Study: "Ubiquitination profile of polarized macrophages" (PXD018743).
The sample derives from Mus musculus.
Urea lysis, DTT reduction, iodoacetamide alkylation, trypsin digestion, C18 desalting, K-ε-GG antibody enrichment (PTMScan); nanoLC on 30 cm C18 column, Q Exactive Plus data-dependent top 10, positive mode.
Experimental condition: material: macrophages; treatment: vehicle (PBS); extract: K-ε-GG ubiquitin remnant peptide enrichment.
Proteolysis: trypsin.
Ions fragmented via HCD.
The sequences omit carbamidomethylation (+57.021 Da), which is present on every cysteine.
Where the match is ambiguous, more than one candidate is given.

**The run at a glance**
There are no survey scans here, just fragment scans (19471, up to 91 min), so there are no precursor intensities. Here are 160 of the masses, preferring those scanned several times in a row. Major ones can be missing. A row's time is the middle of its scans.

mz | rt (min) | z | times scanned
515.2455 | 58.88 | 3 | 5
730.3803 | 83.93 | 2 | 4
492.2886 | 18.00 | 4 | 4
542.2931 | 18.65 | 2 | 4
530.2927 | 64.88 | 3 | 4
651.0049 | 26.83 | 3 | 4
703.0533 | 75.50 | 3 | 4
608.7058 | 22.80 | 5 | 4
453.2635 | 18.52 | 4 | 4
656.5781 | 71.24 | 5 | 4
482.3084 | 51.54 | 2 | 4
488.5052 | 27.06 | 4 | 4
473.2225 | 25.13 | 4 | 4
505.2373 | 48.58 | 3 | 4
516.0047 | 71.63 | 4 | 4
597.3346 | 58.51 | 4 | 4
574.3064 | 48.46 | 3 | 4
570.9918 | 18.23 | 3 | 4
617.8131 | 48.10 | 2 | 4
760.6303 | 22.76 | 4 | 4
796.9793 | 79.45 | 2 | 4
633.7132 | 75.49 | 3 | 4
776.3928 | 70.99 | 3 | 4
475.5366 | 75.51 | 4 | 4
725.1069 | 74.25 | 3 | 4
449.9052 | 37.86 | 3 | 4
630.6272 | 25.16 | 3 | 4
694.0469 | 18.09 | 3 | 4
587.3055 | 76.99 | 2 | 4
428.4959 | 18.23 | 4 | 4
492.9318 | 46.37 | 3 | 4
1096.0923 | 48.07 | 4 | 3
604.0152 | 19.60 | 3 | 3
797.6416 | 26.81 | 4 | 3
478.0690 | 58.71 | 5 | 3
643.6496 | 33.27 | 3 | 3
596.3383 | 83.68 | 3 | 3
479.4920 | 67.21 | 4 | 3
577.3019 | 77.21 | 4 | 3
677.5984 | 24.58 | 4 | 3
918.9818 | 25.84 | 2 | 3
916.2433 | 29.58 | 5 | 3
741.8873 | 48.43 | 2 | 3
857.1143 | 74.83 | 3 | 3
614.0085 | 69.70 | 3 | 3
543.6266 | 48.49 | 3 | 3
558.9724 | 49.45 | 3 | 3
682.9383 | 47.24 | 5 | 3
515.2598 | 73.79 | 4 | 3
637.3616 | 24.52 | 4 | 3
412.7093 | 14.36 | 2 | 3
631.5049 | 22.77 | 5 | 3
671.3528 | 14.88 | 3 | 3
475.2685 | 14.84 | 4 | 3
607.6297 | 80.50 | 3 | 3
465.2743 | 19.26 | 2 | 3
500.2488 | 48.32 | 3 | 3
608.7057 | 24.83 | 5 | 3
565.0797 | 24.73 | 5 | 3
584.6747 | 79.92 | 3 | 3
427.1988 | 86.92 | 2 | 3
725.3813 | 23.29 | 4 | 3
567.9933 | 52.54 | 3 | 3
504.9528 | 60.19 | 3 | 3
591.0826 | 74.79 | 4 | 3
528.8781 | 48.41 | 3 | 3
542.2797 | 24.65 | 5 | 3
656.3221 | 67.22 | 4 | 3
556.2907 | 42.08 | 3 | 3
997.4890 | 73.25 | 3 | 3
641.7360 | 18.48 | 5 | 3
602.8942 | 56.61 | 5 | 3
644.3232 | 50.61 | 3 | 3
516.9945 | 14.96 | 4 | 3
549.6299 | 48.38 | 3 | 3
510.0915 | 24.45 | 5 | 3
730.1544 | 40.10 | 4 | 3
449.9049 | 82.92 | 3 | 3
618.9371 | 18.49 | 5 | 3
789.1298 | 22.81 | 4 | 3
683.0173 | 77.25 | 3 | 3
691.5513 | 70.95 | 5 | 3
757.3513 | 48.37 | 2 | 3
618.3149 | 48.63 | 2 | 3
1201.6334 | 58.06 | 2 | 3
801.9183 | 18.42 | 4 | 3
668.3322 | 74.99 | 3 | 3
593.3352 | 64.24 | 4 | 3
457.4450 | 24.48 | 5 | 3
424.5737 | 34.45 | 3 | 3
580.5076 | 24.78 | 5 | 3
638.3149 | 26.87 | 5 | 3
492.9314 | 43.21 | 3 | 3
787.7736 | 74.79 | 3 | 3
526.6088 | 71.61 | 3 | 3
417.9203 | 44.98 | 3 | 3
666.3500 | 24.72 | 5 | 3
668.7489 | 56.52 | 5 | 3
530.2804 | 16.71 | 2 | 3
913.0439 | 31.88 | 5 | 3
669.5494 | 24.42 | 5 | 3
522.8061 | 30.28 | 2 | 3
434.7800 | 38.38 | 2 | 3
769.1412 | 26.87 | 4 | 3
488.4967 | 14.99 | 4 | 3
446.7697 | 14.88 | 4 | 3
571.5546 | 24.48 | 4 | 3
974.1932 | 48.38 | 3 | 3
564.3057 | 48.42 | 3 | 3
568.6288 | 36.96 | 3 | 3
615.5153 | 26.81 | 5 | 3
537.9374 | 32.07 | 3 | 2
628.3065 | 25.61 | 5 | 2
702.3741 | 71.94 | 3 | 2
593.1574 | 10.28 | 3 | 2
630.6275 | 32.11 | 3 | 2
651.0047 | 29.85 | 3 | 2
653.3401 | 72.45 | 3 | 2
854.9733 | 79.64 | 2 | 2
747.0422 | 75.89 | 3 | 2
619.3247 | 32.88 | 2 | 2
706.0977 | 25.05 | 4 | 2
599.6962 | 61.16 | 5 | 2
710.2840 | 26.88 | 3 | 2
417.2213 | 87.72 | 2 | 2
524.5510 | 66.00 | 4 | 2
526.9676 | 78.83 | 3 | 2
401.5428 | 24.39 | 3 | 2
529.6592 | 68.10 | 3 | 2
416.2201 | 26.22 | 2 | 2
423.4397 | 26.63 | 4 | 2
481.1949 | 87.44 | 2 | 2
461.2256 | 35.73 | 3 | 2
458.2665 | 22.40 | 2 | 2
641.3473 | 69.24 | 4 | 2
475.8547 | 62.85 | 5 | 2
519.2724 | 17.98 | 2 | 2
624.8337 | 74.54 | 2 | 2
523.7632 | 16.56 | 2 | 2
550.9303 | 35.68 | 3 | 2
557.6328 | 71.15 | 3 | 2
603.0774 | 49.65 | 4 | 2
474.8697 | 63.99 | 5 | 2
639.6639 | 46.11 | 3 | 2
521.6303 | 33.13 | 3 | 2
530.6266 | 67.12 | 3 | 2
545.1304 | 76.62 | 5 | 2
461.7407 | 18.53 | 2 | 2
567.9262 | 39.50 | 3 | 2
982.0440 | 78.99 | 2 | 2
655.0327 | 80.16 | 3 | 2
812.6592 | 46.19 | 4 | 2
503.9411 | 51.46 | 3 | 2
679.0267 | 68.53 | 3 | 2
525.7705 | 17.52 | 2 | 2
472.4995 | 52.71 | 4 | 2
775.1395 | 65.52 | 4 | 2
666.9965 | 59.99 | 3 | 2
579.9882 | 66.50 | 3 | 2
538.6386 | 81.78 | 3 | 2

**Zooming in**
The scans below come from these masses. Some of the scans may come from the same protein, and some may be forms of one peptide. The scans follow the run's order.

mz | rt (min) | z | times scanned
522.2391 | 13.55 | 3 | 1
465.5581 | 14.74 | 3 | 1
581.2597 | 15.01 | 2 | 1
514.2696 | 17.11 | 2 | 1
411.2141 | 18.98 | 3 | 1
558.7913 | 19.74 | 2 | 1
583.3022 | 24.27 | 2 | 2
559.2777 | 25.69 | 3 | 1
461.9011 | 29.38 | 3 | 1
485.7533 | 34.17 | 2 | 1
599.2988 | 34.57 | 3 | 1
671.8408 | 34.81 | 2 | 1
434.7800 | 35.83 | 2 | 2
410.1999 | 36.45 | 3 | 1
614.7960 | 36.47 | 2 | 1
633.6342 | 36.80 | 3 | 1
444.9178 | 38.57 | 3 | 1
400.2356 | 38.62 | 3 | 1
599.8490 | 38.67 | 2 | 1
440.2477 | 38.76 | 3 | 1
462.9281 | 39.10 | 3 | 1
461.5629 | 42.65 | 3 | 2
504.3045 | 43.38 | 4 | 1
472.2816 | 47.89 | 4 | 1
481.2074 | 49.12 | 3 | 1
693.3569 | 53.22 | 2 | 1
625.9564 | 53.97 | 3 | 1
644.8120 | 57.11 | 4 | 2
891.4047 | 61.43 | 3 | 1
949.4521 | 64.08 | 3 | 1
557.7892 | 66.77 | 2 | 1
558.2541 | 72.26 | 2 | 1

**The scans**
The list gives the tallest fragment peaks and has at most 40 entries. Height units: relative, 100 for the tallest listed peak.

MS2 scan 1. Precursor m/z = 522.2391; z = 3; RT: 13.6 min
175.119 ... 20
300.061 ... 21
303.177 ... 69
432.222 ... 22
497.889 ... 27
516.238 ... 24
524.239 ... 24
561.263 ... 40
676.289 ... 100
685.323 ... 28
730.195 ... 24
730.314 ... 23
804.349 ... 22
Best candidate: QM(+15.99)K(+114.04)DKQDEEQR (75%); else QM(+15.99)KDK(+114.04)QDEEQR (20%)
Annotation under the best match:
* 175.12 = y1
* 303.18 = y2
* 432.22 = y3
* 516.24 = prec-H2O^3
* 524.24 = y8^2
* 561.26 = y4
* 676.29 = y5
* 804.35 = y6

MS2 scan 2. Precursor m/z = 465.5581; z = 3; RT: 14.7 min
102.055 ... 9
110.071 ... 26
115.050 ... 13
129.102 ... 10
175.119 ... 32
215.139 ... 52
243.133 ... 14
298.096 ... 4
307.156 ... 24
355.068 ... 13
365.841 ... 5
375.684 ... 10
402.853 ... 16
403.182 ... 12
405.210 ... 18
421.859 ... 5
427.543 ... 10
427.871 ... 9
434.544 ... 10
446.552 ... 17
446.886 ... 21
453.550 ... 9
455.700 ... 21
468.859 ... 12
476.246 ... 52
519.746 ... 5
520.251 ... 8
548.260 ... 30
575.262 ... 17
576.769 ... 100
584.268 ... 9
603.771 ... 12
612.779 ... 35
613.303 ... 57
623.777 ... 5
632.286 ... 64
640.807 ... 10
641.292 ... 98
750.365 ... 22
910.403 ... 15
Best candidate: IEK(+114.04)CHHATER (99%)
Annotation:
* 102.06 = immonium E
* 110.07 = immonium H
* 175.12 = y1
* 215.14 = a2
* 243.13 = b2
* 298.10 = internal CH
* 307.16 = y5^2
* 375.68 = y6^2
* 405.21 = y3
* 455.70 = y7^2
* 476.25 = y4
* 576.77 = y8^2
* 613.30 = y5
* 632.29 = y9-H2O^2
* 641.29 = y9^2
* 750.37 = y6
* 910.40 = y7

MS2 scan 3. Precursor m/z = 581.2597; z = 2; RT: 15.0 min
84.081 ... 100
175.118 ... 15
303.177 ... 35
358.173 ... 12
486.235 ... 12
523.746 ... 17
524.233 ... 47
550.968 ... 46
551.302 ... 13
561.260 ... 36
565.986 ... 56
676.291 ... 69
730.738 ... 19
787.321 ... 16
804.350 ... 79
Best candidate: DK(+114.04)QDEEQR (99%)
Annotation:
* 175.12 = y1
* 303.18 = y2
* 358.17 = b2
* 486.24 = b3
* 523.75 = y7^2
* 561.26 = y4
* 676.29 = y5
* 787.32 = y6-NH3
* 804.35 = y6

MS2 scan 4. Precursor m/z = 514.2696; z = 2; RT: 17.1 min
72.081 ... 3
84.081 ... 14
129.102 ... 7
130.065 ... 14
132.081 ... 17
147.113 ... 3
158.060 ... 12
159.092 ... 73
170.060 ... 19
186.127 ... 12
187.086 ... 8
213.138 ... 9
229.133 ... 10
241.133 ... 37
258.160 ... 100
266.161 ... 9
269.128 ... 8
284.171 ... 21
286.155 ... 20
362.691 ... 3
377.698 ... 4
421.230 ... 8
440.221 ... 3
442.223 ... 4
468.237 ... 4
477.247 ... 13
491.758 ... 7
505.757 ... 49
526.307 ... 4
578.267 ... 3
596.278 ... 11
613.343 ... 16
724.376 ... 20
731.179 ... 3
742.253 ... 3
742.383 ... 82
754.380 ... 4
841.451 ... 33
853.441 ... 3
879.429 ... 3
Best candidate: WVESK(+114.04)HK (99%)
Annotation:
* 72.08 = immonium V
* 84.08 = immonium K-NH3
* 129.10 = y1-H2O
* 147.11 = y1
* 159.09 = immonium W
* 258.16 = a2
* 266.16 = y2-H2O
* 284.17 = y2
* 286.16 = b2
* 362.69 = y5-H2O^2
* 421.23 = y6^2
* 505.76 = prec-NH3^2
* 526.31 = y3
* 596.28 = internal ESK(+114.04)H
* 613.34 = y4
* 724.38 = y5-H2O
* 742.38 = y5
* 841.45 = y6

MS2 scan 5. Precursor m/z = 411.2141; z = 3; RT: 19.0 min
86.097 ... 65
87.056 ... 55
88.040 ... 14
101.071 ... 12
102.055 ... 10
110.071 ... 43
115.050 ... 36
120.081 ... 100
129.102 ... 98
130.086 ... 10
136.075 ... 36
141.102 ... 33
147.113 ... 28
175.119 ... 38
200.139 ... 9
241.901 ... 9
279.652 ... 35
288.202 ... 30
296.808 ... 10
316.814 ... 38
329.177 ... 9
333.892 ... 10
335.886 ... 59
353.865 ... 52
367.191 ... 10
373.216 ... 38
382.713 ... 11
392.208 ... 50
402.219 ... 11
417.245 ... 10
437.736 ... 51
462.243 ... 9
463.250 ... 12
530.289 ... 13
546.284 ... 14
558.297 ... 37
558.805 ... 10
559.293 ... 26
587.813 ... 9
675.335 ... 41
Best candidate: DK(+114.04)AKEEELR (95%)
Annotation:
* 86.10 = immonium L/I
* 88.04 = a1
* 102.06 = immonium E
* 175.12 = y1
* 288.20 = y2
* 402.22 = y6^2
* 417.25 = y3
* 437.74 = y7^2
* 546.28 = y4
* 558.81 = y8^2
* 675.34 = y5

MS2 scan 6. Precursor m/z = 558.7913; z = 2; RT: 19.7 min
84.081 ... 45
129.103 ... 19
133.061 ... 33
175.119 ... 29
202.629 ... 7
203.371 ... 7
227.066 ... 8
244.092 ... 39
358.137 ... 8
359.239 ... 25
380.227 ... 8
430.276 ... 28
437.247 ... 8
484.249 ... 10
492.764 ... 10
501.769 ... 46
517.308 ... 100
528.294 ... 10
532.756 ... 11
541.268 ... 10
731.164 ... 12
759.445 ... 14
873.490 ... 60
Best candidate: DQNK(+114.04)SAALR (99%)
Annotation:
* 175.12 = y1
* 227.07 = b2-NH3
* 244.09 = b2
* 358.14 = b3
* 359.24 = y3
* 380.23 = y6^2
* 430.28 = y4
* 437.25 = y7^2
* 492.76 = y8-NH3^2
* 517.31 = y5
* 759.45 = y6
* 873.49 = y7

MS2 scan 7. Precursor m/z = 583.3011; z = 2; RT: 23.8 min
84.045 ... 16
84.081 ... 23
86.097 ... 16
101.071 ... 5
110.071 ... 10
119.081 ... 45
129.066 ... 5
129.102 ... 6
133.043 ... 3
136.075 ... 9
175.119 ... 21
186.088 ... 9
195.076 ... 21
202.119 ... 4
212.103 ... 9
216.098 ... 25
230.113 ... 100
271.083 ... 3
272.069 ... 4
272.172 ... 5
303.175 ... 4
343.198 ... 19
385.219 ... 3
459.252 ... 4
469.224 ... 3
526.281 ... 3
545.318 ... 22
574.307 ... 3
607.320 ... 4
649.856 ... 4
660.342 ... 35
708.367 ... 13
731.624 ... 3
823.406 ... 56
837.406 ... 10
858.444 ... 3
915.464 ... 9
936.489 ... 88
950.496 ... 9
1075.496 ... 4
Best candidate: TQLYDK(+114.04)QR (99%)
Annotation:
* 84.05 = immonium Q-NH3
* 86.10 = immonium L/I
* 101.07 = immonium Q
* 136.08 = immonium Y
* 175.12 = y1
* 202.12 = a2
* 212.10 = b2-H2O
* 230.11 = b2
* 303.18 = y2
* 343.20 = b3
* 545.32 = y3
* 660.34 = y4
* 823.41 = y5
* 936.49 = y6

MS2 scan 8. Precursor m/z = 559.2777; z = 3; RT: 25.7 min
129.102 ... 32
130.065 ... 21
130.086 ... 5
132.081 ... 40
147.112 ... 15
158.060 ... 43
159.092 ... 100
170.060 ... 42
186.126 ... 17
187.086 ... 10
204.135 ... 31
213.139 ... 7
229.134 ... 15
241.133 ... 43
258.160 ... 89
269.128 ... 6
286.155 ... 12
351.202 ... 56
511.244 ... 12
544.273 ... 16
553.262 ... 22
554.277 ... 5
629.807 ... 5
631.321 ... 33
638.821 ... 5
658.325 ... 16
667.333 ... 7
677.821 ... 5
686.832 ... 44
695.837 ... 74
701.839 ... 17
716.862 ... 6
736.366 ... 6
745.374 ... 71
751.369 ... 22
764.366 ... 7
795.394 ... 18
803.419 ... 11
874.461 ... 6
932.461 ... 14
Relative to scan 4, the neutral mass is about 648.29 Da heavier. Recurring here: scan 4's b2 and y1. Moved by the same mass, divided by the ion's charge: that scan's y2 to 932.46 (y7 here), y6^2 to 745.37 (y11^2 here).
Best candidate: WVESK(+114.04)HK(+114.04)SDFGK (90%)
Annotation:
* 129.10 = y1-H2O
* 130.09 = y1-NH3
* 147.11 = y1
* 159.09 = immonium W
* 204.14 = y2
* 258.16 = a2
* 286.16 = b2
* 351.20 = y3
* 553.26 = y5
* 631.32 = y9^2
* 686.83 = y10-H2O^2
* 695.84 = y10^2
* 736.37 = y11-H2O^2
* 745.37 = y11^2
* 795.39 = y6
* 932.46 = y7

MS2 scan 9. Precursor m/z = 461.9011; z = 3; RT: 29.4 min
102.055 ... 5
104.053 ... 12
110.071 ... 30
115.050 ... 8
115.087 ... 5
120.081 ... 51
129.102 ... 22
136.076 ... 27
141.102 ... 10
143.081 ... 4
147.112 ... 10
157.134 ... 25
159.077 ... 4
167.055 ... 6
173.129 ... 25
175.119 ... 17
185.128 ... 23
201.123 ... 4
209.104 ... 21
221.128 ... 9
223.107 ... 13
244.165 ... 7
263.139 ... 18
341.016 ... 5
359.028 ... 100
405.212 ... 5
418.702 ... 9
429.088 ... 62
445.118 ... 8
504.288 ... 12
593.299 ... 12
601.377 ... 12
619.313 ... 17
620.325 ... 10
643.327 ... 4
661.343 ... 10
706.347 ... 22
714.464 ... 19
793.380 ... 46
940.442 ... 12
Best candidate: IAASTFSSDSK(+114.04)R (99%)
Annotation:
* 120.08 = immonium F
* 157.13 = a2
* 175.12 = y1
* 185.13 = b2
* 504.29 = y3
* 619.31 = y4
* 706.35 = y5
* 793.38 = y6
* 940.44 = y7

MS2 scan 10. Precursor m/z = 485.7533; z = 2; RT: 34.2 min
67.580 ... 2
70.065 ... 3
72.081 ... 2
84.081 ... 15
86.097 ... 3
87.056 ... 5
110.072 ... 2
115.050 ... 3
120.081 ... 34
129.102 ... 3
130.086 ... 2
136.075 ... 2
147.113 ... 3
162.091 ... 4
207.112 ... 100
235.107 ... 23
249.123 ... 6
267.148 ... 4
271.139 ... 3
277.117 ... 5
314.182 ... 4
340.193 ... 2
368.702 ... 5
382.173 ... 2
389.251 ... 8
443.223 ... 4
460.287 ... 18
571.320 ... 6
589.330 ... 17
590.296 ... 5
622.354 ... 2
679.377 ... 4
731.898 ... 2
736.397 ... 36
Best candidate: SFFEAK(+114.04)K (99%)
Annotation:
* 84.08 = immonium K-NH3
* 120.08 = immonium F
* 129.10 = y1-H2O
* 130.09 = y1-NH3
* 147.11 = y1
* 207.11 = a2
* 235.11 = b2
* 249.12 = internal FE-CO
* 277.12 = internal FE
* 314.18 = internal AK(+114.04)
* 368.70 = y5^2
* 382.17 = b3
* 389.25 = y2
* 443.22 = internal EAK(+114.04)
* 460.29 = y3
* 571.32 = y4-H2O
* 589.33 = y4
* 590.30 = internal FEAK(+114.04)
* 736.40 = y5

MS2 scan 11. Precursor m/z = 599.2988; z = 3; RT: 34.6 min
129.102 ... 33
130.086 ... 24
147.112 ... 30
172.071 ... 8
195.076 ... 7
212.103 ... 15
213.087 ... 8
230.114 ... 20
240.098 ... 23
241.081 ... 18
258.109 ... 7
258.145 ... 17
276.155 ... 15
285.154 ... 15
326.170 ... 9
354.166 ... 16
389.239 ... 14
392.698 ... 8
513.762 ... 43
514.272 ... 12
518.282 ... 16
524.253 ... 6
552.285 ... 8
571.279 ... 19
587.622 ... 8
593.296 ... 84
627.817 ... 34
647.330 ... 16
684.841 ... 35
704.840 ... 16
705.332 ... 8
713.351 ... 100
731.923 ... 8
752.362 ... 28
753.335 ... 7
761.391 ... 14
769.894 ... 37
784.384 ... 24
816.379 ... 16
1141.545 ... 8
Best candidate: QEIGNLDK(+114.04)HEELEK (99%)
Annotation:
* 129.10 = y1-H2O
* 130.09 = y1-NH3
* 147.11 = y1
* 172.07 = internal GN
* 230.11 = a2
* 240.10 = b2-H2O
* 241.08 = b2-NH3
* 258.11 = b2
* 258.15 = y2-H2O
* 276.16 = y2
* 285.15 = internal IGN
* 354.17 = b3-NH3
* 389.24 = y3
* 392.70 = y6^2
* 513.76 = y7^2
* 518.28 = y4
* 524.25 = b5-H2O
* 571.28 = y8^2
* 593.30 = prec-H2O^3
* 627.82 = y9^2
* 647.33 = y5
* 684.84 = y10^2
* 704.84 = y11-NH3^2
* 713.35 = y11^2
* 752.36 = b7-H2O
* 753.34 = b7-NH3
* 769.89 = y12^2
* 784.38 = y6
* 816.38 = b13-H2O^2
* 1141.55 = y8

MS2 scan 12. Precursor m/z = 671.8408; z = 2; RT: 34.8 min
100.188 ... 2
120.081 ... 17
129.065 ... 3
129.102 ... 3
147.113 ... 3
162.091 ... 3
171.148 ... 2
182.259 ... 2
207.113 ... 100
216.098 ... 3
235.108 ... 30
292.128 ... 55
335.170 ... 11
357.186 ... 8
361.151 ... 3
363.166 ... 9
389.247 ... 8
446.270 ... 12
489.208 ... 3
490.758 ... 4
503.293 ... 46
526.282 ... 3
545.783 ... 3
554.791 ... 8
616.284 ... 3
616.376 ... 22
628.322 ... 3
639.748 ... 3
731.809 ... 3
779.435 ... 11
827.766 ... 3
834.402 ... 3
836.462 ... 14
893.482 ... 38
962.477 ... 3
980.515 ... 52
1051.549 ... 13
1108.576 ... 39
Best candidate: SFGASGGYIGGK(+114.04)K (99%)
Annotation:
* 120.08 = immonium F
* 129.07 = internal GA
* 129.10 = y1-H2O
* 147.11 = y1
* 207.11 = a2
* 216.10 = internal GAS
* 235.11 = b2
* 292.13 = b3
* 335.17 = a4
* 357.19 = internal GGK(+114.04)
* 363.17 = b4
* 389.25 = y2
* 446.27 = y3
* 489.21 = b6-H2O
* 490.76 = y9^2
* 503.29 = y4
* 526.28 = y10^2
* 545.78 = y11-H2O^2
* 554.79 = y11^2
* 616.38 = y5
* 628.32 = y12^2
* 779.44 = y6
* 836.46 = y7
* 893.48 = y8
* 980.52 = y9
* 1051.55 = y10
* 1108.58 = y11

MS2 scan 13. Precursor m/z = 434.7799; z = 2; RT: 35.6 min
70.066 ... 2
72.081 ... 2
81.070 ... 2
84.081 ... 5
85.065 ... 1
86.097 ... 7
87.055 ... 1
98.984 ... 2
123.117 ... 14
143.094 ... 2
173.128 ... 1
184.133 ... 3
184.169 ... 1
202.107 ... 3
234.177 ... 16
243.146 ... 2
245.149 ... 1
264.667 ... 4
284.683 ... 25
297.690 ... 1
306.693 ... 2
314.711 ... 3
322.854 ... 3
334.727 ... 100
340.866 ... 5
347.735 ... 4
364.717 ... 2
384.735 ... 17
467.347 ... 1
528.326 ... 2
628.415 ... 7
Best candidate: unknown

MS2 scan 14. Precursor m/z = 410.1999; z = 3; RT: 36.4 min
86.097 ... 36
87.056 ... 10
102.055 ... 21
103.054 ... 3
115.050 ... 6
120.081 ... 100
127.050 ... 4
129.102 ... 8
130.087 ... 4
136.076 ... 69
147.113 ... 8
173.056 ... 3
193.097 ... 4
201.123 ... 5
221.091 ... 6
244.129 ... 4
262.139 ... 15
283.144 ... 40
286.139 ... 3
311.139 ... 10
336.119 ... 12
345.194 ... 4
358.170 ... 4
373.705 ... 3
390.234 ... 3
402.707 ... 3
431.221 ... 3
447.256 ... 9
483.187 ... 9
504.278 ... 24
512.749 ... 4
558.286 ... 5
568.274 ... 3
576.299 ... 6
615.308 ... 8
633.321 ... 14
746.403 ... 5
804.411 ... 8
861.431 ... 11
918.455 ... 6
Best candidate: FYGDLEK(+114.04)DK (99%)
Annotation:
* 86.10 = immonium L/I
* 102.06 = immonium E
* 120.08 = immonium F
* 129.10 = y1-H2O
* 130.09 = y1-NH3
* 136.08 = immonium Y
* 147.11 = y1
* 173.06 = internal GD
* 193.10 = internal YG-CO
* 221.09 = internal YG
* 244.13 = y2-H2O
* 262.14 = y2
* 283.14 = a2
* 286.14 = internal GDL
* 311.14 = b2
* 336.12 = internal YGD
* 358.17 = internal K(+114.04)D
* 373.71 = y5^2
* 431.22 = y6^2
* 483.19 = b4
* 504.28 = y3
* 615.31 = y4-H2O
* 633.32 = y4
* 746.40 = y5
* 861.43 = y6
* 918.46 = y7

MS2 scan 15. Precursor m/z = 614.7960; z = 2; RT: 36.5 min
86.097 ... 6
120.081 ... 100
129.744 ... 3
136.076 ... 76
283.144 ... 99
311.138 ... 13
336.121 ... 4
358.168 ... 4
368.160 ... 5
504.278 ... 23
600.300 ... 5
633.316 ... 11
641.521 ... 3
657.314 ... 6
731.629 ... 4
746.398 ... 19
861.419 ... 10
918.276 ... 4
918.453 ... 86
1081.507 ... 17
Same neutral mass as scan 14, at another charge and at about the same time. Shared peaks include scan 14's b2, y3, y4, y5, y6 and y7.
Best candidate: FYGDLEK(+114.04)DK (90%); else FYGDLEKDK(+114.04) (10%)
Annotation under the best match:
* 86.10 = immonium L/I
* 120.08 = immonium F
* 136.08 = immonium Y
* 283.14 = a2
* 311.14 = b2
* 358.17 = internal K(+114.04)D
* 368.16 = b3
* 504.28 = y3
* 600.30 = internal DLEK(+114.04)
* 633.32 = y4
* 746.40 = y5
* 861.42 = y6
* 918.45 = y7
* 1081.51 = y8

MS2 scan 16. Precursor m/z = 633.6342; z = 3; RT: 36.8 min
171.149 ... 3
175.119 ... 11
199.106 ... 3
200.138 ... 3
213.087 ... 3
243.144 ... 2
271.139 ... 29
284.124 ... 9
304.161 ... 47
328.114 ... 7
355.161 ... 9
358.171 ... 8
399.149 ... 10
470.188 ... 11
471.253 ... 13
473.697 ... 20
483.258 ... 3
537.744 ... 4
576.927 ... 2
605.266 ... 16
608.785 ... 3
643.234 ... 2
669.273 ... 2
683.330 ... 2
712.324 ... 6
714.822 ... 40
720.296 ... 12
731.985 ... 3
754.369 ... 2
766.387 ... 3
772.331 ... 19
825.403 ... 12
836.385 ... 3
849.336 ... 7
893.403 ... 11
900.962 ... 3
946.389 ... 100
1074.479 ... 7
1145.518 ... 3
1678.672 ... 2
Best candidate: IK(+114.04)DPDAAKPEDWDER (99%)
Annotation:
* 175.12 = y1
* 200.14 = internal AK
* 213.09 = internal DP
* 284.12 = internal PDA
* 304.16 = y2
* 328.11 = internal DPD
* 355.16 = internal PDAA
* 358.17 = internal K(+114.04)D
* 399.15 = internal DPDA
* 471.25 = b3
* 473.70 = y7^2
* 483.26 = internal PDAAK
* 537.74 = y8^2
* 605.27 = y4
* 608.79 = y10^2
* 643.23 = internal PEDWD
* 683.33 = b5
* 714.82 = y12^2
* 720.30 = y5
* 754.37 = b6
* 772.33 = y13^2
* 825.40 = b7
* 849.34 = y6
* 893.40 = y14^2
* 946.39 = y7
* 1074.48 = y8
* 1145.52 = y9

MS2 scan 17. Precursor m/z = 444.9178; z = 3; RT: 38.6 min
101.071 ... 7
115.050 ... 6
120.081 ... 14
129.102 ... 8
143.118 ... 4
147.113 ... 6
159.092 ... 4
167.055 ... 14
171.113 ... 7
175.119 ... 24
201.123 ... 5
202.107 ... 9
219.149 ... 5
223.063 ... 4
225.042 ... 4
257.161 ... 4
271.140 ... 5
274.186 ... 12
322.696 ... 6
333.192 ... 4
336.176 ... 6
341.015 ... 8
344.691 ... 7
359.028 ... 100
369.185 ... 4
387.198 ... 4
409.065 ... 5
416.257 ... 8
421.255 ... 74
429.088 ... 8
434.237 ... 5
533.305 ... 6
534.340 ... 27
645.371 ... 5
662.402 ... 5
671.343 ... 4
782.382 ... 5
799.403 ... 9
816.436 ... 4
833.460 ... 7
Best candidate: LGSK(+114.04)GNQIFVR (99%)
Annotation:
* 101.07 = immonium Q
* 120.08 = immonium F
* 143.12 = a2
* 171.11 = b2
* 175.12 = y1
* 257.16 = y2-NH3
* 274.19 = y2
* 336.18 = b6^2
* 369.19 = internal GSK(+114.04)-H2O
* 387.20 = internal GSK(+114.04)
* 421.26 = y3
* 534.34 = y4
* 645.37 = y5-NH3
* 662.40 = y5
* 671.34 = b6
* 782.38 = b7-NH3
* 799.40 = b7
* 816.44 = y7-NH3
* 833.46 = y7

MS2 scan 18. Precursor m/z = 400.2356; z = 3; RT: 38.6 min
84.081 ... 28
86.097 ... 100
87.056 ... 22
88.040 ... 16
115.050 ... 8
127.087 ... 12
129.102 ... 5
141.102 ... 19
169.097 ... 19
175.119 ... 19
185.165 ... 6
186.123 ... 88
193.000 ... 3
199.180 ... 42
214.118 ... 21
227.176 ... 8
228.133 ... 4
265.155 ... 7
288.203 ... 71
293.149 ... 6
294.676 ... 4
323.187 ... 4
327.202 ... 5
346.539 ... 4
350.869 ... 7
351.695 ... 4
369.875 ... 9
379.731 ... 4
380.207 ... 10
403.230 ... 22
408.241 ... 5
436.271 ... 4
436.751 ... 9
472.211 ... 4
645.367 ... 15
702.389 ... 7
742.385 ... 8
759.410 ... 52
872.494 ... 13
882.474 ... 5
Best candidate: NVLINK(+114.04)DIR (99%)
Annotation:
* 86.10 = immonium L/I
* 87.06 = a1
* 88.04 = immonium D
* 175.12 = y1
* 186.12 = a2
* 199.18 = internal LI-CO
* 214.12 = b2
* 227.18 = internal LI
* 228.13 = internal IN
* 288.20 = y2
* 323.19 = y4^2
* 327.20 = b3
* 380.21 = y5^2
* 403.23 = y3
* 436.75 = y6^2
* 472.21 = internal NK(+114.04)D
* 645.37 = y4
* 742.39 = y5-NH3
* 759.41 = y5
* 872.49 = y6

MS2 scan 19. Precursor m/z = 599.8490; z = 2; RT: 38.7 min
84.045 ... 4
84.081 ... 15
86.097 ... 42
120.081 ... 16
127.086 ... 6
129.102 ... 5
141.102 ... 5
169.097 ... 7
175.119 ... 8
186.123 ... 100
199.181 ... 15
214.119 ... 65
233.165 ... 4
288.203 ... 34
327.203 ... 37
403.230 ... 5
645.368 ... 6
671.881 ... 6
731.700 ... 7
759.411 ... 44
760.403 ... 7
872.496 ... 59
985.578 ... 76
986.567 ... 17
The same neutral mass as scan 18, at another charge and at about the same time. The peaks in common include that scan's b2, b3, y1, y2, y3, y4, y5 and y6.
Best candidate: NVLINK(+114.04)DIR (99%)
Annotation:
* 86.10 = immonium L/I
* 175.12 = y1
* 186.12 = a2
* 214.12 = b2
* 288.20 = y2
* 327.20 = b3
* 403.23 = y3
* 645.37 = y4
* 759.41 = y5
* 872.50 = y6
* 985.58 = y7

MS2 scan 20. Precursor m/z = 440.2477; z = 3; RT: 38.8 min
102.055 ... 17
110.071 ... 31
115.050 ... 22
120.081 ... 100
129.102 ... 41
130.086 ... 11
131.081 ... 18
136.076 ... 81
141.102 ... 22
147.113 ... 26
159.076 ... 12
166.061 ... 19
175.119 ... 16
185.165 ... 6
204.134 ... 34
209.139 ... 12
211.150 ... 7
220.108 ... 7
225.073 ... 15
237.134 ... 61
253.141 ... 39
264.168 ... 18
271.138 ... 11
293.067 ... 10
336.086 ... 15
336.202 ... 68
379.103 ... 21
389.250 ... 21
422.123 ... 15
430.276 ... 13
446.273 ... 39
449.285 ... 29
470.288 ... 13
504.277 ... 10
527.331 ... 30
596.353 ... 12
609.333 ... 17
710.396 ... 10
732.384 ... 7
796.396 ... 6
Best candidate: VHVIFNYK(+114.04)GK (99%)
Annotation:
* 110.07 = immonium H
* 120.08 = immonium F
* 129.10 = y1-H2O
* 130.09 = y1-NH3
* 136.08 = immonium Y
* 147.11 = y1
* 204.13 = y2
* 209.14 = a2
* 237.13 = b2
* 336.20 = b3
* 446.27 = y3
* 449.29 = b4
* 596.35 = b5
* 609.33 = y4
* 710.40 = b6

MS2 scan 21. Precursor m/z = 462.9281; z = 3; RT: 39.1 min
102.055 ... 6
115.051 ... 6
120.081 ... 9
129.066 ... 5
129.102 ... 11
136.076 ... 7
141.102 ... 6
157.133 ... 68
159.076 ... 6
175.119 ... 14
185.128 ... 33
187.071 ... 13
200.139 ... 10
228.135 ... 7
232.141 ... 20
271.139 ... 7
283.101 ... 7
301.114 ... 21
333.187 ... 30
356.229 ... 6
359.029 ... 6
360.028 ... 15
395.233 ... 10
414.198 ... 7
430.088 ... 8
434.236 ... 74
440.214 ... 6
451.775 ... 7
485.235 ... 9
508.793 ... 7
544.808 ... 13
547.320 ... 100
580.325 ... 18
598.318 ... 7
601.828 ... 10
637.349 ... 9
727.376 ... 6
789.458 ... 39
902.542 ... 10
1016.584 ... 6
Best candidate: LAGENLK(+114.04)LTTGR (99%)
Annotation:
* 102.06 = immonium E
* 129.07 = internal AG
* 157.13 = a2
* 159.08 = internal TG
* 175.12 = y1
* 185.13 = b2
* 187.07 = internal GE
* 200.14 = internal NL-CO
* 228.14 = internal NL
* 232.14 = y2
* 283.10 = internal GEN-H2O
* 301.11 = internal GEN
* 333.19 = y3
* 356.23 = internal LK(+114.04)
* 395.23 = y6^2
* 414.20 = internal GENL
* 434.24 = y4
* 451.78 = y7^2
* 485.24 = b5
* 508.79 = y8^2
* 547.32 = y5
* 598.32 = b6
* 601.83 = y10^2
* 637.35 = y11^2
* 789.46 = y6
* 902.54 = y7
* 1016.58 = y8

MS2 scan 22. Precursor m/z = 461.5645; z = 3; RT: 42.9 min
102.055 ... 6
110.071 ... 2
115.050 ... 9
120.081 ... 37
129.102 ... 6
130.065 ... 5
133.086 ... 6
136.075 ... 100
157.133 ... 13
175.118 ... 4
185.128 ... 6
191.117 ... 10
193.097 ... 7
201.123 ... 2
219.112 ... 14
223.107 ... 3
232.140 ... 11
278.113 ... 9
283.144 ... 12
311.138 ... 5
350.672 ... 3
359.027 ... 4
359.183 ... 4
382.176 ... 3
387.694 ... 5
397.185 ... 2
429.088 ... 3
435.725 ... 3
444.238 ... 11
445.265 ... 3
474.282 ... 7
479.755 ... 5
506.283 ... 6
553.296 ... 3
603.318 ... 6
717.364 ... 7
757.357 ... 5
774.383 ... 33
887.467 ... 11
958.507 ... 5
Best candidate: GGYFALGNEK(+114.04)GR (99%)
Annotation:
* 102.06 = immonium E
* 115.05 = b2
* 120.08 = immonium F
* 136.08 = immonium Y
* 157.13 = internal AL-CO
* 175.12 = y1
* 185.13 = internal AL
* 191.12 = internal FA-CO
* 219.11 = internal FA
* 232.14 = y2
* 278.11 = b3
* 283.14 = internal YF-CO
* 311.14 = internal YF
* 350.67 = y5-NH3^2
* 359.18 = y5^2
* 382.18 = internal YFA
* 387.69 = y6^2
* 435.73 = y7-NH3^2
* 444.24 = y7^2
* 474.28 = y3
* 479.76 = y8^2
* 553.30 = y9^2
* 603.32 = y4
* 717.36 = y5
* 757.36 = y6-NH3
* 774.38 = y6
* 887.47 = y7
* 958.51 = y8

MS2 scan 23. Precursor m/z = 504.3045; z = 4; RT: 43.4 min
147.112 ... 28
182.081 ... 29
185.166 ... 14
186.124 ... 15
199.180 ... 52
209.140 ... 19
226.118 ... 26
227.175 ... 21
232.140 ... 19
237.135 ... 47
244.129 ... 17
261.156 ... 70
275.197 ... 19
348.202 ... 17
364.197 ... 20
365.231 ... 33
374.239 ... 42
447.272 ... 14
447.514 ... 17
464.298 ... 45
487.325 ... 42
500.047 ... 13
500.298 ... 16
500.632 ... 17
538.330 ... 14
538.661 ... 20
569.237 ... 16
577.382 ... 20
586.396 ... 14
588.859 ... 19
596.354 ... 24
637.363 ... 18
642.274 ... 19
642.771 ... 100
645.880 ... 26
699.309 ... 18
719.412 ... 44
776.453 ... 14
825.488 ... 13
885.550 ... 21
Best candidate: KVHVIFNYKGKNVLINK (99%)
Annotation:
* 147.11 = y1
* 186.12 = internal KG
* 199.18 = internal LI-CO
* 209.14 = internal VH-CO
* 227.18 = internal LI
* 237.14 = internal VH
* 244.13 = y2-NH3
* 261.16 = y2
* 348.20 = b3-NH3
* 365.23 = b3
* 374.24 = y3
* 447.27 = b4-NH3
* 447.51 = y15^4
* 464.30 = b4
* 487.33 = y4
* 500.05 = prec-NH3^4
* 500.30 = prec-NH3^4 M+1
* 577.38 = b5
* 586.40 = y5
* 588.86 = y10^2
* 596.35 = y15^3
* 637.36 = y11-NH3^2
* 645.88 = y11^2
* 719.41 = y12^2
* 825.49 = y14^2
* 885.55 = y8

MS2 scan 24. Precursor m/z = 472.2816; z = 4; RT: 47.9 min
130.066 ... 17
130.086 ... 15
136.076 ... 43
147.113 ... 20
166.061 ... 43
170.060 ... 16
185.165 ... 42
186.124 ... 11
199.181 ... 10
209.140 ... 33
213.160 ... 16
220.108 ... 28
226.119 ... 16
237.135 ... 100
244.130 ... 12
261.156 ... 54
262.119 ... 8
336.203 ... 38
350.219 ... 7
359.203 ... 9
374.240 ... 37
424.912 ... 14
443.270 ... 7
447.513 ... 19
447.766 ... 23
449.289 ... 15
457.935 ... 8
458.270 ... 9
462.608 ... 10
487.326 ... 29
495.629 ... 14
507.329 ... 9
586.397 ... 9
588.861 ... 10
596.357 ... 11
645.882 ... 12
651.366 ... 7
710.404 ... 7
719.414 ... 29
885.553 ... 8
Relative to scan 23, this peptide measures about 128.09 Da lighter. Recurring here: scan 23's y3, y4, y5, y8, y10^2, y11^2, y12^2 and y15^4. Moved by the same mass: that scan's b3 to 237.14 (b2 here), b4 to 336.20 (b3 here), b5 to 449.29 (b4 here).
Best candidate: VHVIFNYKGKNVLINK (99%)
Annotation:
* 130.09 = y1-NH3
* 136.08 = immonium Y
* 147.11 = y1
* 185.17 = internal VI-CO
* 186.12 = internal KG
* 209.14 = a2
* 213.16 = internal VI
* 237.14 = b2
* 244.13 = y2-NH3
* 261.16 = y2
* 262.12 = internal FN
* 336.20 = b3
* 350.22 = internal HVI
* 374.24 = y3
* 447.51 = y15^4
* 447.77 = y15^4 M+1
* 449.29 = b4
* 487.33 = y4
* 507.33 = y9^2
* 586.40 = y5
* 588.86 = y10^2
* 596.36 = b5
* 645.88 = y11^2
* 710.40 = b6
* 719.41 = y12^2
* 885.55 = y8

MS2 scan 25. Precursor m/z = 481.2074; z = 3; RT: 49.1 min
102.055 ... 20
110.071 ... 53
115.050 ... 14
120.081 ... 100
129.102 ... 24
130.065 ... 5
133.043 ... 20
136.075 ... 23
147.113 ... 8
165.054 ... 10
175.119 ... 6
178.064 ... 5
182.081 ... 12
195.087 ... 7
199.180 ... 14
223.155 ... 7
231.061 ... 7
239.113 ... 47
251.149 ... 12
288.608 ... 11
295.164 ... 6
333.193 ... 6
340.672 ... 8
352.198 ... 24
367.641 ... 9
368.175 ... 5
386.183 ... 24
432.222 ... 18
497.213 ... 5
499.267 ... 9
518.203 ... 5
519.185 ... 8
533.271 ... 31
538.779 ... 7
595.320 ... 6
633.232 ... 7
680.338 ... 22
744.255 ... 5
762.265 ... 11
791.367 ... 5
Best candidate: CK(+114.04)DDEFTHLY (99%)
Annotation:
* 102.06 = immonium E
* 110.07 = immonium H
* 120.08 = immonium F
* 133.04 = a1
* 136.08 = immonium Y
* 182.08 = y1
* 223.16 = internal HL-CO
* 231.06 = internal DD
* 239.11 = internal TH
* 251.15 = internal HL
* 295.16 = y2
* 340.67 = y5^2
* 352.20 = internal THL
* 386.18 = internal FTH
* 432.22 = y3
* 499.27 = internal FTHL
* 518.20 = b3
* 533.27 = y4
* 633.23 = b4
* 680.34 = y5
* 744.26 = b5-H2O
* 762.27 = b5
* 791.37 = y6-H2O

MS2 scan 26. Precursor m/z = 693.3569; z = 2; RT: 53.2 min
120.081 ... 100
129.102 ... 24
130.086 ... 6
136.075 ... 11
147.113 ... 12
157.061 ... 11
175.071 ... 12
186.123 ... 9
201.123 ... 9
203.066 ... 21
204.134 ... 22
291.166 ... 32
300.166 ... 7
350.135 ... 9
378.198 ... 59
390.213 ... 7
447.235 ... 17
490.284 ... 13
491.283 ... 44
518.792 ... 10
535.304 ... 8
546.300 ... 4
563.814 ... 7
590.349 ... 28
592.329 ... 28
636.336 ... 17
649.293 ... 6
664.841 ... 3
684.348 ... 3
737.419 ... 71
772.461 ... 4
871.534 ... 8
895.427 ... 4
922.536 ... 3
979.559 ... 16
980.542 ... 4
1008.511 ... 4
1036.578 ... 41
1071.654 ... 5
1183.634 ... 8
Best candidate: SDFGK(+114.04)FVLSSGK (99%)
Annotation:
* 120.08 = immonium F
* 129.10 = y1-H2O
* 130.09 = y1-NH3
* 147.11 = y1
* 175.07 = a2
* 186.12 = y2-H2O
* 201.12 = internal LS
* 203.07 = b2
* 204.13 = y2
* 291.17 = y3
* 300.17 = internal GK(+114.04)
* 350.14 = b3
* 378.20 = y4
* 390.21 = internal K(+114.04)F
* 447.24 = internal FGK(+114.04)
* 490.28 = y8^2
* 491.28 = y5
* 518.79 = y9^2
* 546.30 = internal GK(+114.04)FV
* 590.35 = y6
* 592.33 = y10^2
* 649.29 = b5
* 684.35 = prec-H2O^2
* 737.42 = y7
* 895.43 = b7
* 979.56 = y8
* 1008.51 = b8
* 1036.58 = y9

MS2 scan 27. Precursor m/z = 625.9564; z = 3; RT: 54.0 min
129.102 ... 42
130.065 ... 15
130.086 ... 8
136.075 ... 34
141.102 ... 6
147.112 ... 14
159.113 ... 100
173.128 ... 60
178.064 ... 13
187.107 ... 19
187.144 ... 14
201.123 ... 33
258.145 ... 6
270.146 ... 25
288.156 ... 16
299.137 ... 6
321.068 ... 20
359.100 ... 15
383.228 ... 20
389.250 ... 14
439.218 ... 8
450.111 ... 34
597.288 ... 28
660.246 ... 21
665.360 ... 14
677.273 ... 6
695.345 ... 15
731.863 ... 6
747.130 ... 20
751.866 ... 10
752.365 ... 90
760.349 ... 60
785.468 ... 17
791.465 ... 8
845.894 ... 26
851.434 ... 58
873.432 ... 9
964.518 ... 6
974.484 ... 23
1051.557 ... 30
Best candidate: CCEPLK(+114.04)TLYGTYEK (99%)
Annotation:
* 129.10 = y1-H2O
* 130.09 = y1-NH3
* 136.08 = immonium Y
* 147.11 = y1
* 258.15 = y2-H2O
* 321.07 = b2
* 439.22 = y3
* 450.11 = b3
* 597.29 = y5
* 660.25 = b5
* 665.36 = y10^2
* 760.35 = y6
* 873.43 = y7
* 974.48 = y8

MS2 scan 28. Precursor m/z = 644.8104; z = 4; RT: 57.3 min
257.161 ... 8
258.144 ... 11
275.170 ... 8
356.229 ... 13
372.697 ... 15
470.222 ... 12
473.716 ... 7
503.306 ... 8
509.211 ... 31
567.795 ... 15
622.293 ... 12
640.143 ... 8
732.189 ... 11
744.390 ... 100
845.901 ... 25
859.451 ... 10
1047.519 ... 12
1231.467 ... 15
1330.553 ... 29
Best candidate: HEQNIDCGGGYVK(+114.04)LFPSGLDQK (90%)
Annotation:
* 257.16 = y2-H2O
* 258.14 = y2-NH3
* 275.17 = y2
* 356.23 = internal K(+114.04)L
* 372.70 = y7^2
* 470.22 = internal PSGLD
* 509.21 = b4
* 622.29 = b5
* 744.39 = y7
* 1231.47 = b11
* 1330.55 = b12

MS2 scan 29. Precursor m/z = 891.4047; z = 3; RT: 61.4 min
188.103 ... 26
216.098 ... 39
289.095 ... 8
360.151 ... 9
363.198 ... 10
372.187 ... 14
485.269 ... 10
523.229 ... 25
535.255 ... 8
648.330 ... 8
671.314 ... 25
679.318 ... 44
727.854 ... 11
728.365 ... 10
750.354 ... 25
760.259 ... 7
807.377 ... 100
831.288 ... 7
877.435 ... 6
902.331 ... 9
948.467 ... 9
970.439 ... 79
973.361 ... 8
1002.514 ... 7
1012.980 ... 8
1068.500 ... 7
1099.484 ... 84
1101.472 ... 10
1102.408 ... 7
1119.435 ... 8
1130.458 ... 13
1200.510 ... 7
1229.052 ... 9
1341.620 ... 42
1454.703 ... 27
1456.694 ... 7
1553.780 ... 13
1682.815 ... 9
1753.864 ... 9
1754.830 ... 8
Best candidate: NTGSCQEAAAEVLK(+114.04)EYGAGVCSTR (99%)
Annotation:
* 188.10 = a2
* 216.10 = b2
* 289.10 = internal CQ
* 360.15 = b4
* 363.20 = y3
* 372.19 = internal K(+114.04)E
* 485.27 = internal LK(+114.04)E
* 523.23 = y4
* 648.33 = internal LK(+114.04)EY
* 671.31 = y11^2
* 679.32 = y6
* 727.85 = y12^2
* 750.35 = y7
* 760.26 = b7-NH3
* 807.38 = y8
* 831.29 = b8-NH3
* 877.44 = y15^2
* 902.33 = b9-NH3
* 948.47 = y17^2
* 970.44 = y9
* 973.36 = b10-NH3
* 1012.98 = y18^2
* 1068.50 = y19-NH3^2
* 1099.48 = y10
* 1102.41 = b11-NH3
* 1119.44 = b11
* 1229.05 = y22^2
* 1341.62 = y11
* 1454.70 = y12
* 1553.78 = y13
* 1682.82 = y14
* 1753.86 = y15

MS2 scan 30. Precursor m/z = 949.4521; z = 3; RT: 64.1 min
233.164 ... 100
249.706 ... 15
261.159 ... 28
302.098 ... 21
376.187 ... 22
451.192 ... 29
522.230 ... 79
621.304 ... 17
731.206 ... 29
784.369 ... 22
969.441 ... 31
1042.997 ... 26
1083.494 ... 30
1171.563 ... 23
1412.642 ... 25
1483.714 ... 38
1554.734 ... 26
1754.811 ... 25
Best candidate: FLDEGSLCGLSIAASK(+114.04)NGQYVACGSK (99%)
Annotation:
* 233.16 = a2
* 261.16 = b2
* 302.10 = internal DEG
* 376.19 = b3
* 451.19 = y4
* 522.23 = y5
* 621.30 = y6
* 784.37 = y7
* 969.44 = y9
* 1043.00 = y19^2
* 1083.49 = y10
* 1171.56 = y22^2
* 1412.64 = y12
* 1483.71 = y13
* 1554.73 = y14

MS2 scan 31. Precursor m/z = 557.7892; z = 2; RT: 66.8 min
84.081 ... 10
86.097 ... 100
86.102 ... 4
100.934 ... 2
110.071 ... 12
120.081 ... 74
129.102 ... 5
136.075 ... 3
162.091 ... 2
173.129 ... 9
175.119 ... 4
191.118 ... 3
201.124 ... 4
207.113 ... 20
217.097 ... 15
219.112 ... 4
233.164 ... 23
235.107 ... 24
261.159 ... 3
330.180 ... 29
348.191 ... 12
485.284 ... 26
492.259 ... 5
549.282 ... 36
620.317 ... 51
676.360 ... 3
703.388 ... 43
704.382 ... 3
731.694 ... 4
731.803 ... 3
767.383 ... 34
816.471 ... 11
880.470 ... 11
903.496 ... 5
Best candidate: FSLFAGGM(+15.99)LR (99%)
Annotation:
* 86.10 = immonium L/I
* 120.08 = immonium F
* 173.13 = internal SL-CO
* 175.12 = y1
* 191.12 = internal FA-CO
* 201.12 = internal SL
* 207.11 = a2
* 217.10 = b2-H2O
* 219.11 = internal FA
* 233.16 = internal LF-CO
* 235.11 = b2
* 261.16 = internal LF
* 330.18 = b3-H2O
* 348.19 = b3
* 485.28 = y5-CH4SO
* 492.26 = y4
* 549.28 = y5
* 620.32 = y6
* 703.39 = y7-CH4SO
* 767.38 = y7
* 816.47 = y8-CH4SO
* 880.47 = y8
* 903.50 = y9-CH4SO

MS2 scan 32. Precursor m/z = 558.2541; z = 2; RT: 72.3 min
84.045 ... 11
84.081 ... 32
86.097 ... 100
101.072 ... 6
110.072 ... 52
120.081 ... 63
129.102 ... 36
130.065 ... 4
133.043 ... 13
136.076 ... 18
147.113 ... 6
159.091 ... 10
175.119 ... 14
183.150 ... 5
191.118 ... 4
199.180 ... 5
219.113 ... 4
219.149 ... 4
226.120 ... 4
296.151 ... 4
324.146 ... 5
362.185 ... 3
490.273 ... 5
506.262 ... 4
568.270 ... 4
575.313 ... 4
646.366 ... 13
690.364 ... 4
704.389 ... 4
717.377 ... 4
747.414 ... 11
Best candidate: no reliable match

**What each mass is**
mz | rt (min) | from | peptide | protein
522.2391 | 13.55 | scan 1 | QM(+15.99)K(+114.04)DKQDEEQR (site uncertain) | Calr
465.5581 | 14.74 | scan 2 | IEK(+114.04)CHHATER | Sptlc2
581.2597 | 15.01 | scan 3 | DK(+114.04)QDEEQR | Calr
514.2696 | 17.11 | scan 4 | WVESK(+114.04)HK | Calr
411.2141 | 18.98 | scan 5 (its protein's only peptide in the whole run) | DK(+114.04)AKEEELR | Khdrbs1 (or a close relative) (rests on one peptide)
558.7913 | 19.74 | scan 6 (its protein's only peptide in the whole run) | DQNK(+114.04)SAALR | Atf5 (rests on one peptide)
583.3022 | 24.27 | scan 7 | TQLYDK(+114.04)QR | Tmed9
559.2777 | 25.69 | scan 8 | WVESK(+114.04)HK(+114.04)SDFGK | Calr
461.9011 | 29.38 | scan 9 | IAASTFSSDSK(+114.04)R | Utp18
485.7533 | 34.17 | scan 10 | SFFEAK(+114.04)K | Tmed9 (or a close relative)
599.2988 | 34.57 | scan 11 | QEIGNLDK(+114.04)HEELEK | Sptlc2
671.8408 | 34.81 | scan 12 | SFGASGGYIGGK(+114.04)K | Sptlc2
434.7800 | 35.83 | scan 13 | no label | -
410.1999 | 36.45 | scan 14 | FYGDLEK(+114.04)DK | Calr
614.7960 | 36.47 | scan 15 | FYGDLEK(+114.04)DK (site uncertain) | Calr
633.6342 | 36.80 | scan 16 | IK(+114.04)DPDAAKPEDWDER | Calr
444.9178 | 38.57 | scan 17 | LGSK(+114.04)GNQIFVR | Myef2
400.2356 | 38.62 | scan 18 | NVLINK(+114.04)DIR | Calr
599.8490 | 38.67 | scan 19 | NVLINK(+114.04)DIR | Calr
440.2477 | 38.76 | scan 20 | VHVIFNYK(+114.04)GK | Calr
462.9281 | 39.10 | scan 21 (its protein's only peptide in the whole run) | LAGENLK(+114.04)LTTGR | Dcaf12 (rests on one peptide)
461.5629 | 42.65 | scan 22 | GGYFALGNEK(+114.04)GR | Utp18
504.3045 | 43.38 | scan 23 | KVHVIFNYKGKNVLINK | Calr
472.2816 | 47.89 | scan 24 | VHVIFNYKGKNVLINK | Calr
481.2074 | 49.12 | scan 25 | CK(+114.04)DDEFTHLY | Calr
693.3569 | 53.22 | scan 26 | SDFGK(+114.04)FVLSSGK | Calr
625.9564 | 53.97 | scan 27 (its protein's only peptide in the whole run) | CCEPLK(+114.04)TLYGTYEK | Irgm1 (rests on one peptide)
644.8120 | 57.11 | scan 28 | HEQNIDCGGGYVK(+114.04)LFPSGLDQK | Calr
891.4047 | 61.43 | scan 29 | NTGSCQEAAAEVLK(+114.04)EYGAGVCSTR | Sptlc2
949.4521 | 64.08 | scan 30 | FLDEGSLCGLSIAASK(+114.04)NGQYVACGSK | Utp18
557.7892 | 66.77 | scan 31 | FSLFAGGM(+15.99)LR | Tmed9
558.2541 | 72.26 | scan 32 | no label | -

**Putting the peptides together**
- Scans 1, 3, 4, 8, 14, 15, 16, 18, 19, 20, 23, 24, 25, 26 and 28: 13 peptides of Calreticulin (Calr, P14211). These scans cover residues 37-64, 99-120, 143-172, 208-222 and 356-366 of its 416 residues.
- Scans 2, 11, 12 and 29: 4 peptides of Serine palmitoyltransferase 2 (Sptlc2, P97363). These scans cover residues 94-103, 182-219 and 378-390 of its 560 residues.
- Scans 7, 10 and 31: 3 peptides of Transmembrane emp24 domain-containing protein 9 (Tmed9, Q99KF1). These scans cover residues 66-73, 129-138 and 227-233 of its 235 residues. 1 of the peptides could also come from a close relative.
- Scans 9, 22 and 30: 3 peptides of U3 small nucleolar RNA-associated protein 18 homolog (Utp18, Q5SSI6). These scans cover residues 381-392, 416-441 and 529-540 of its 552 residues.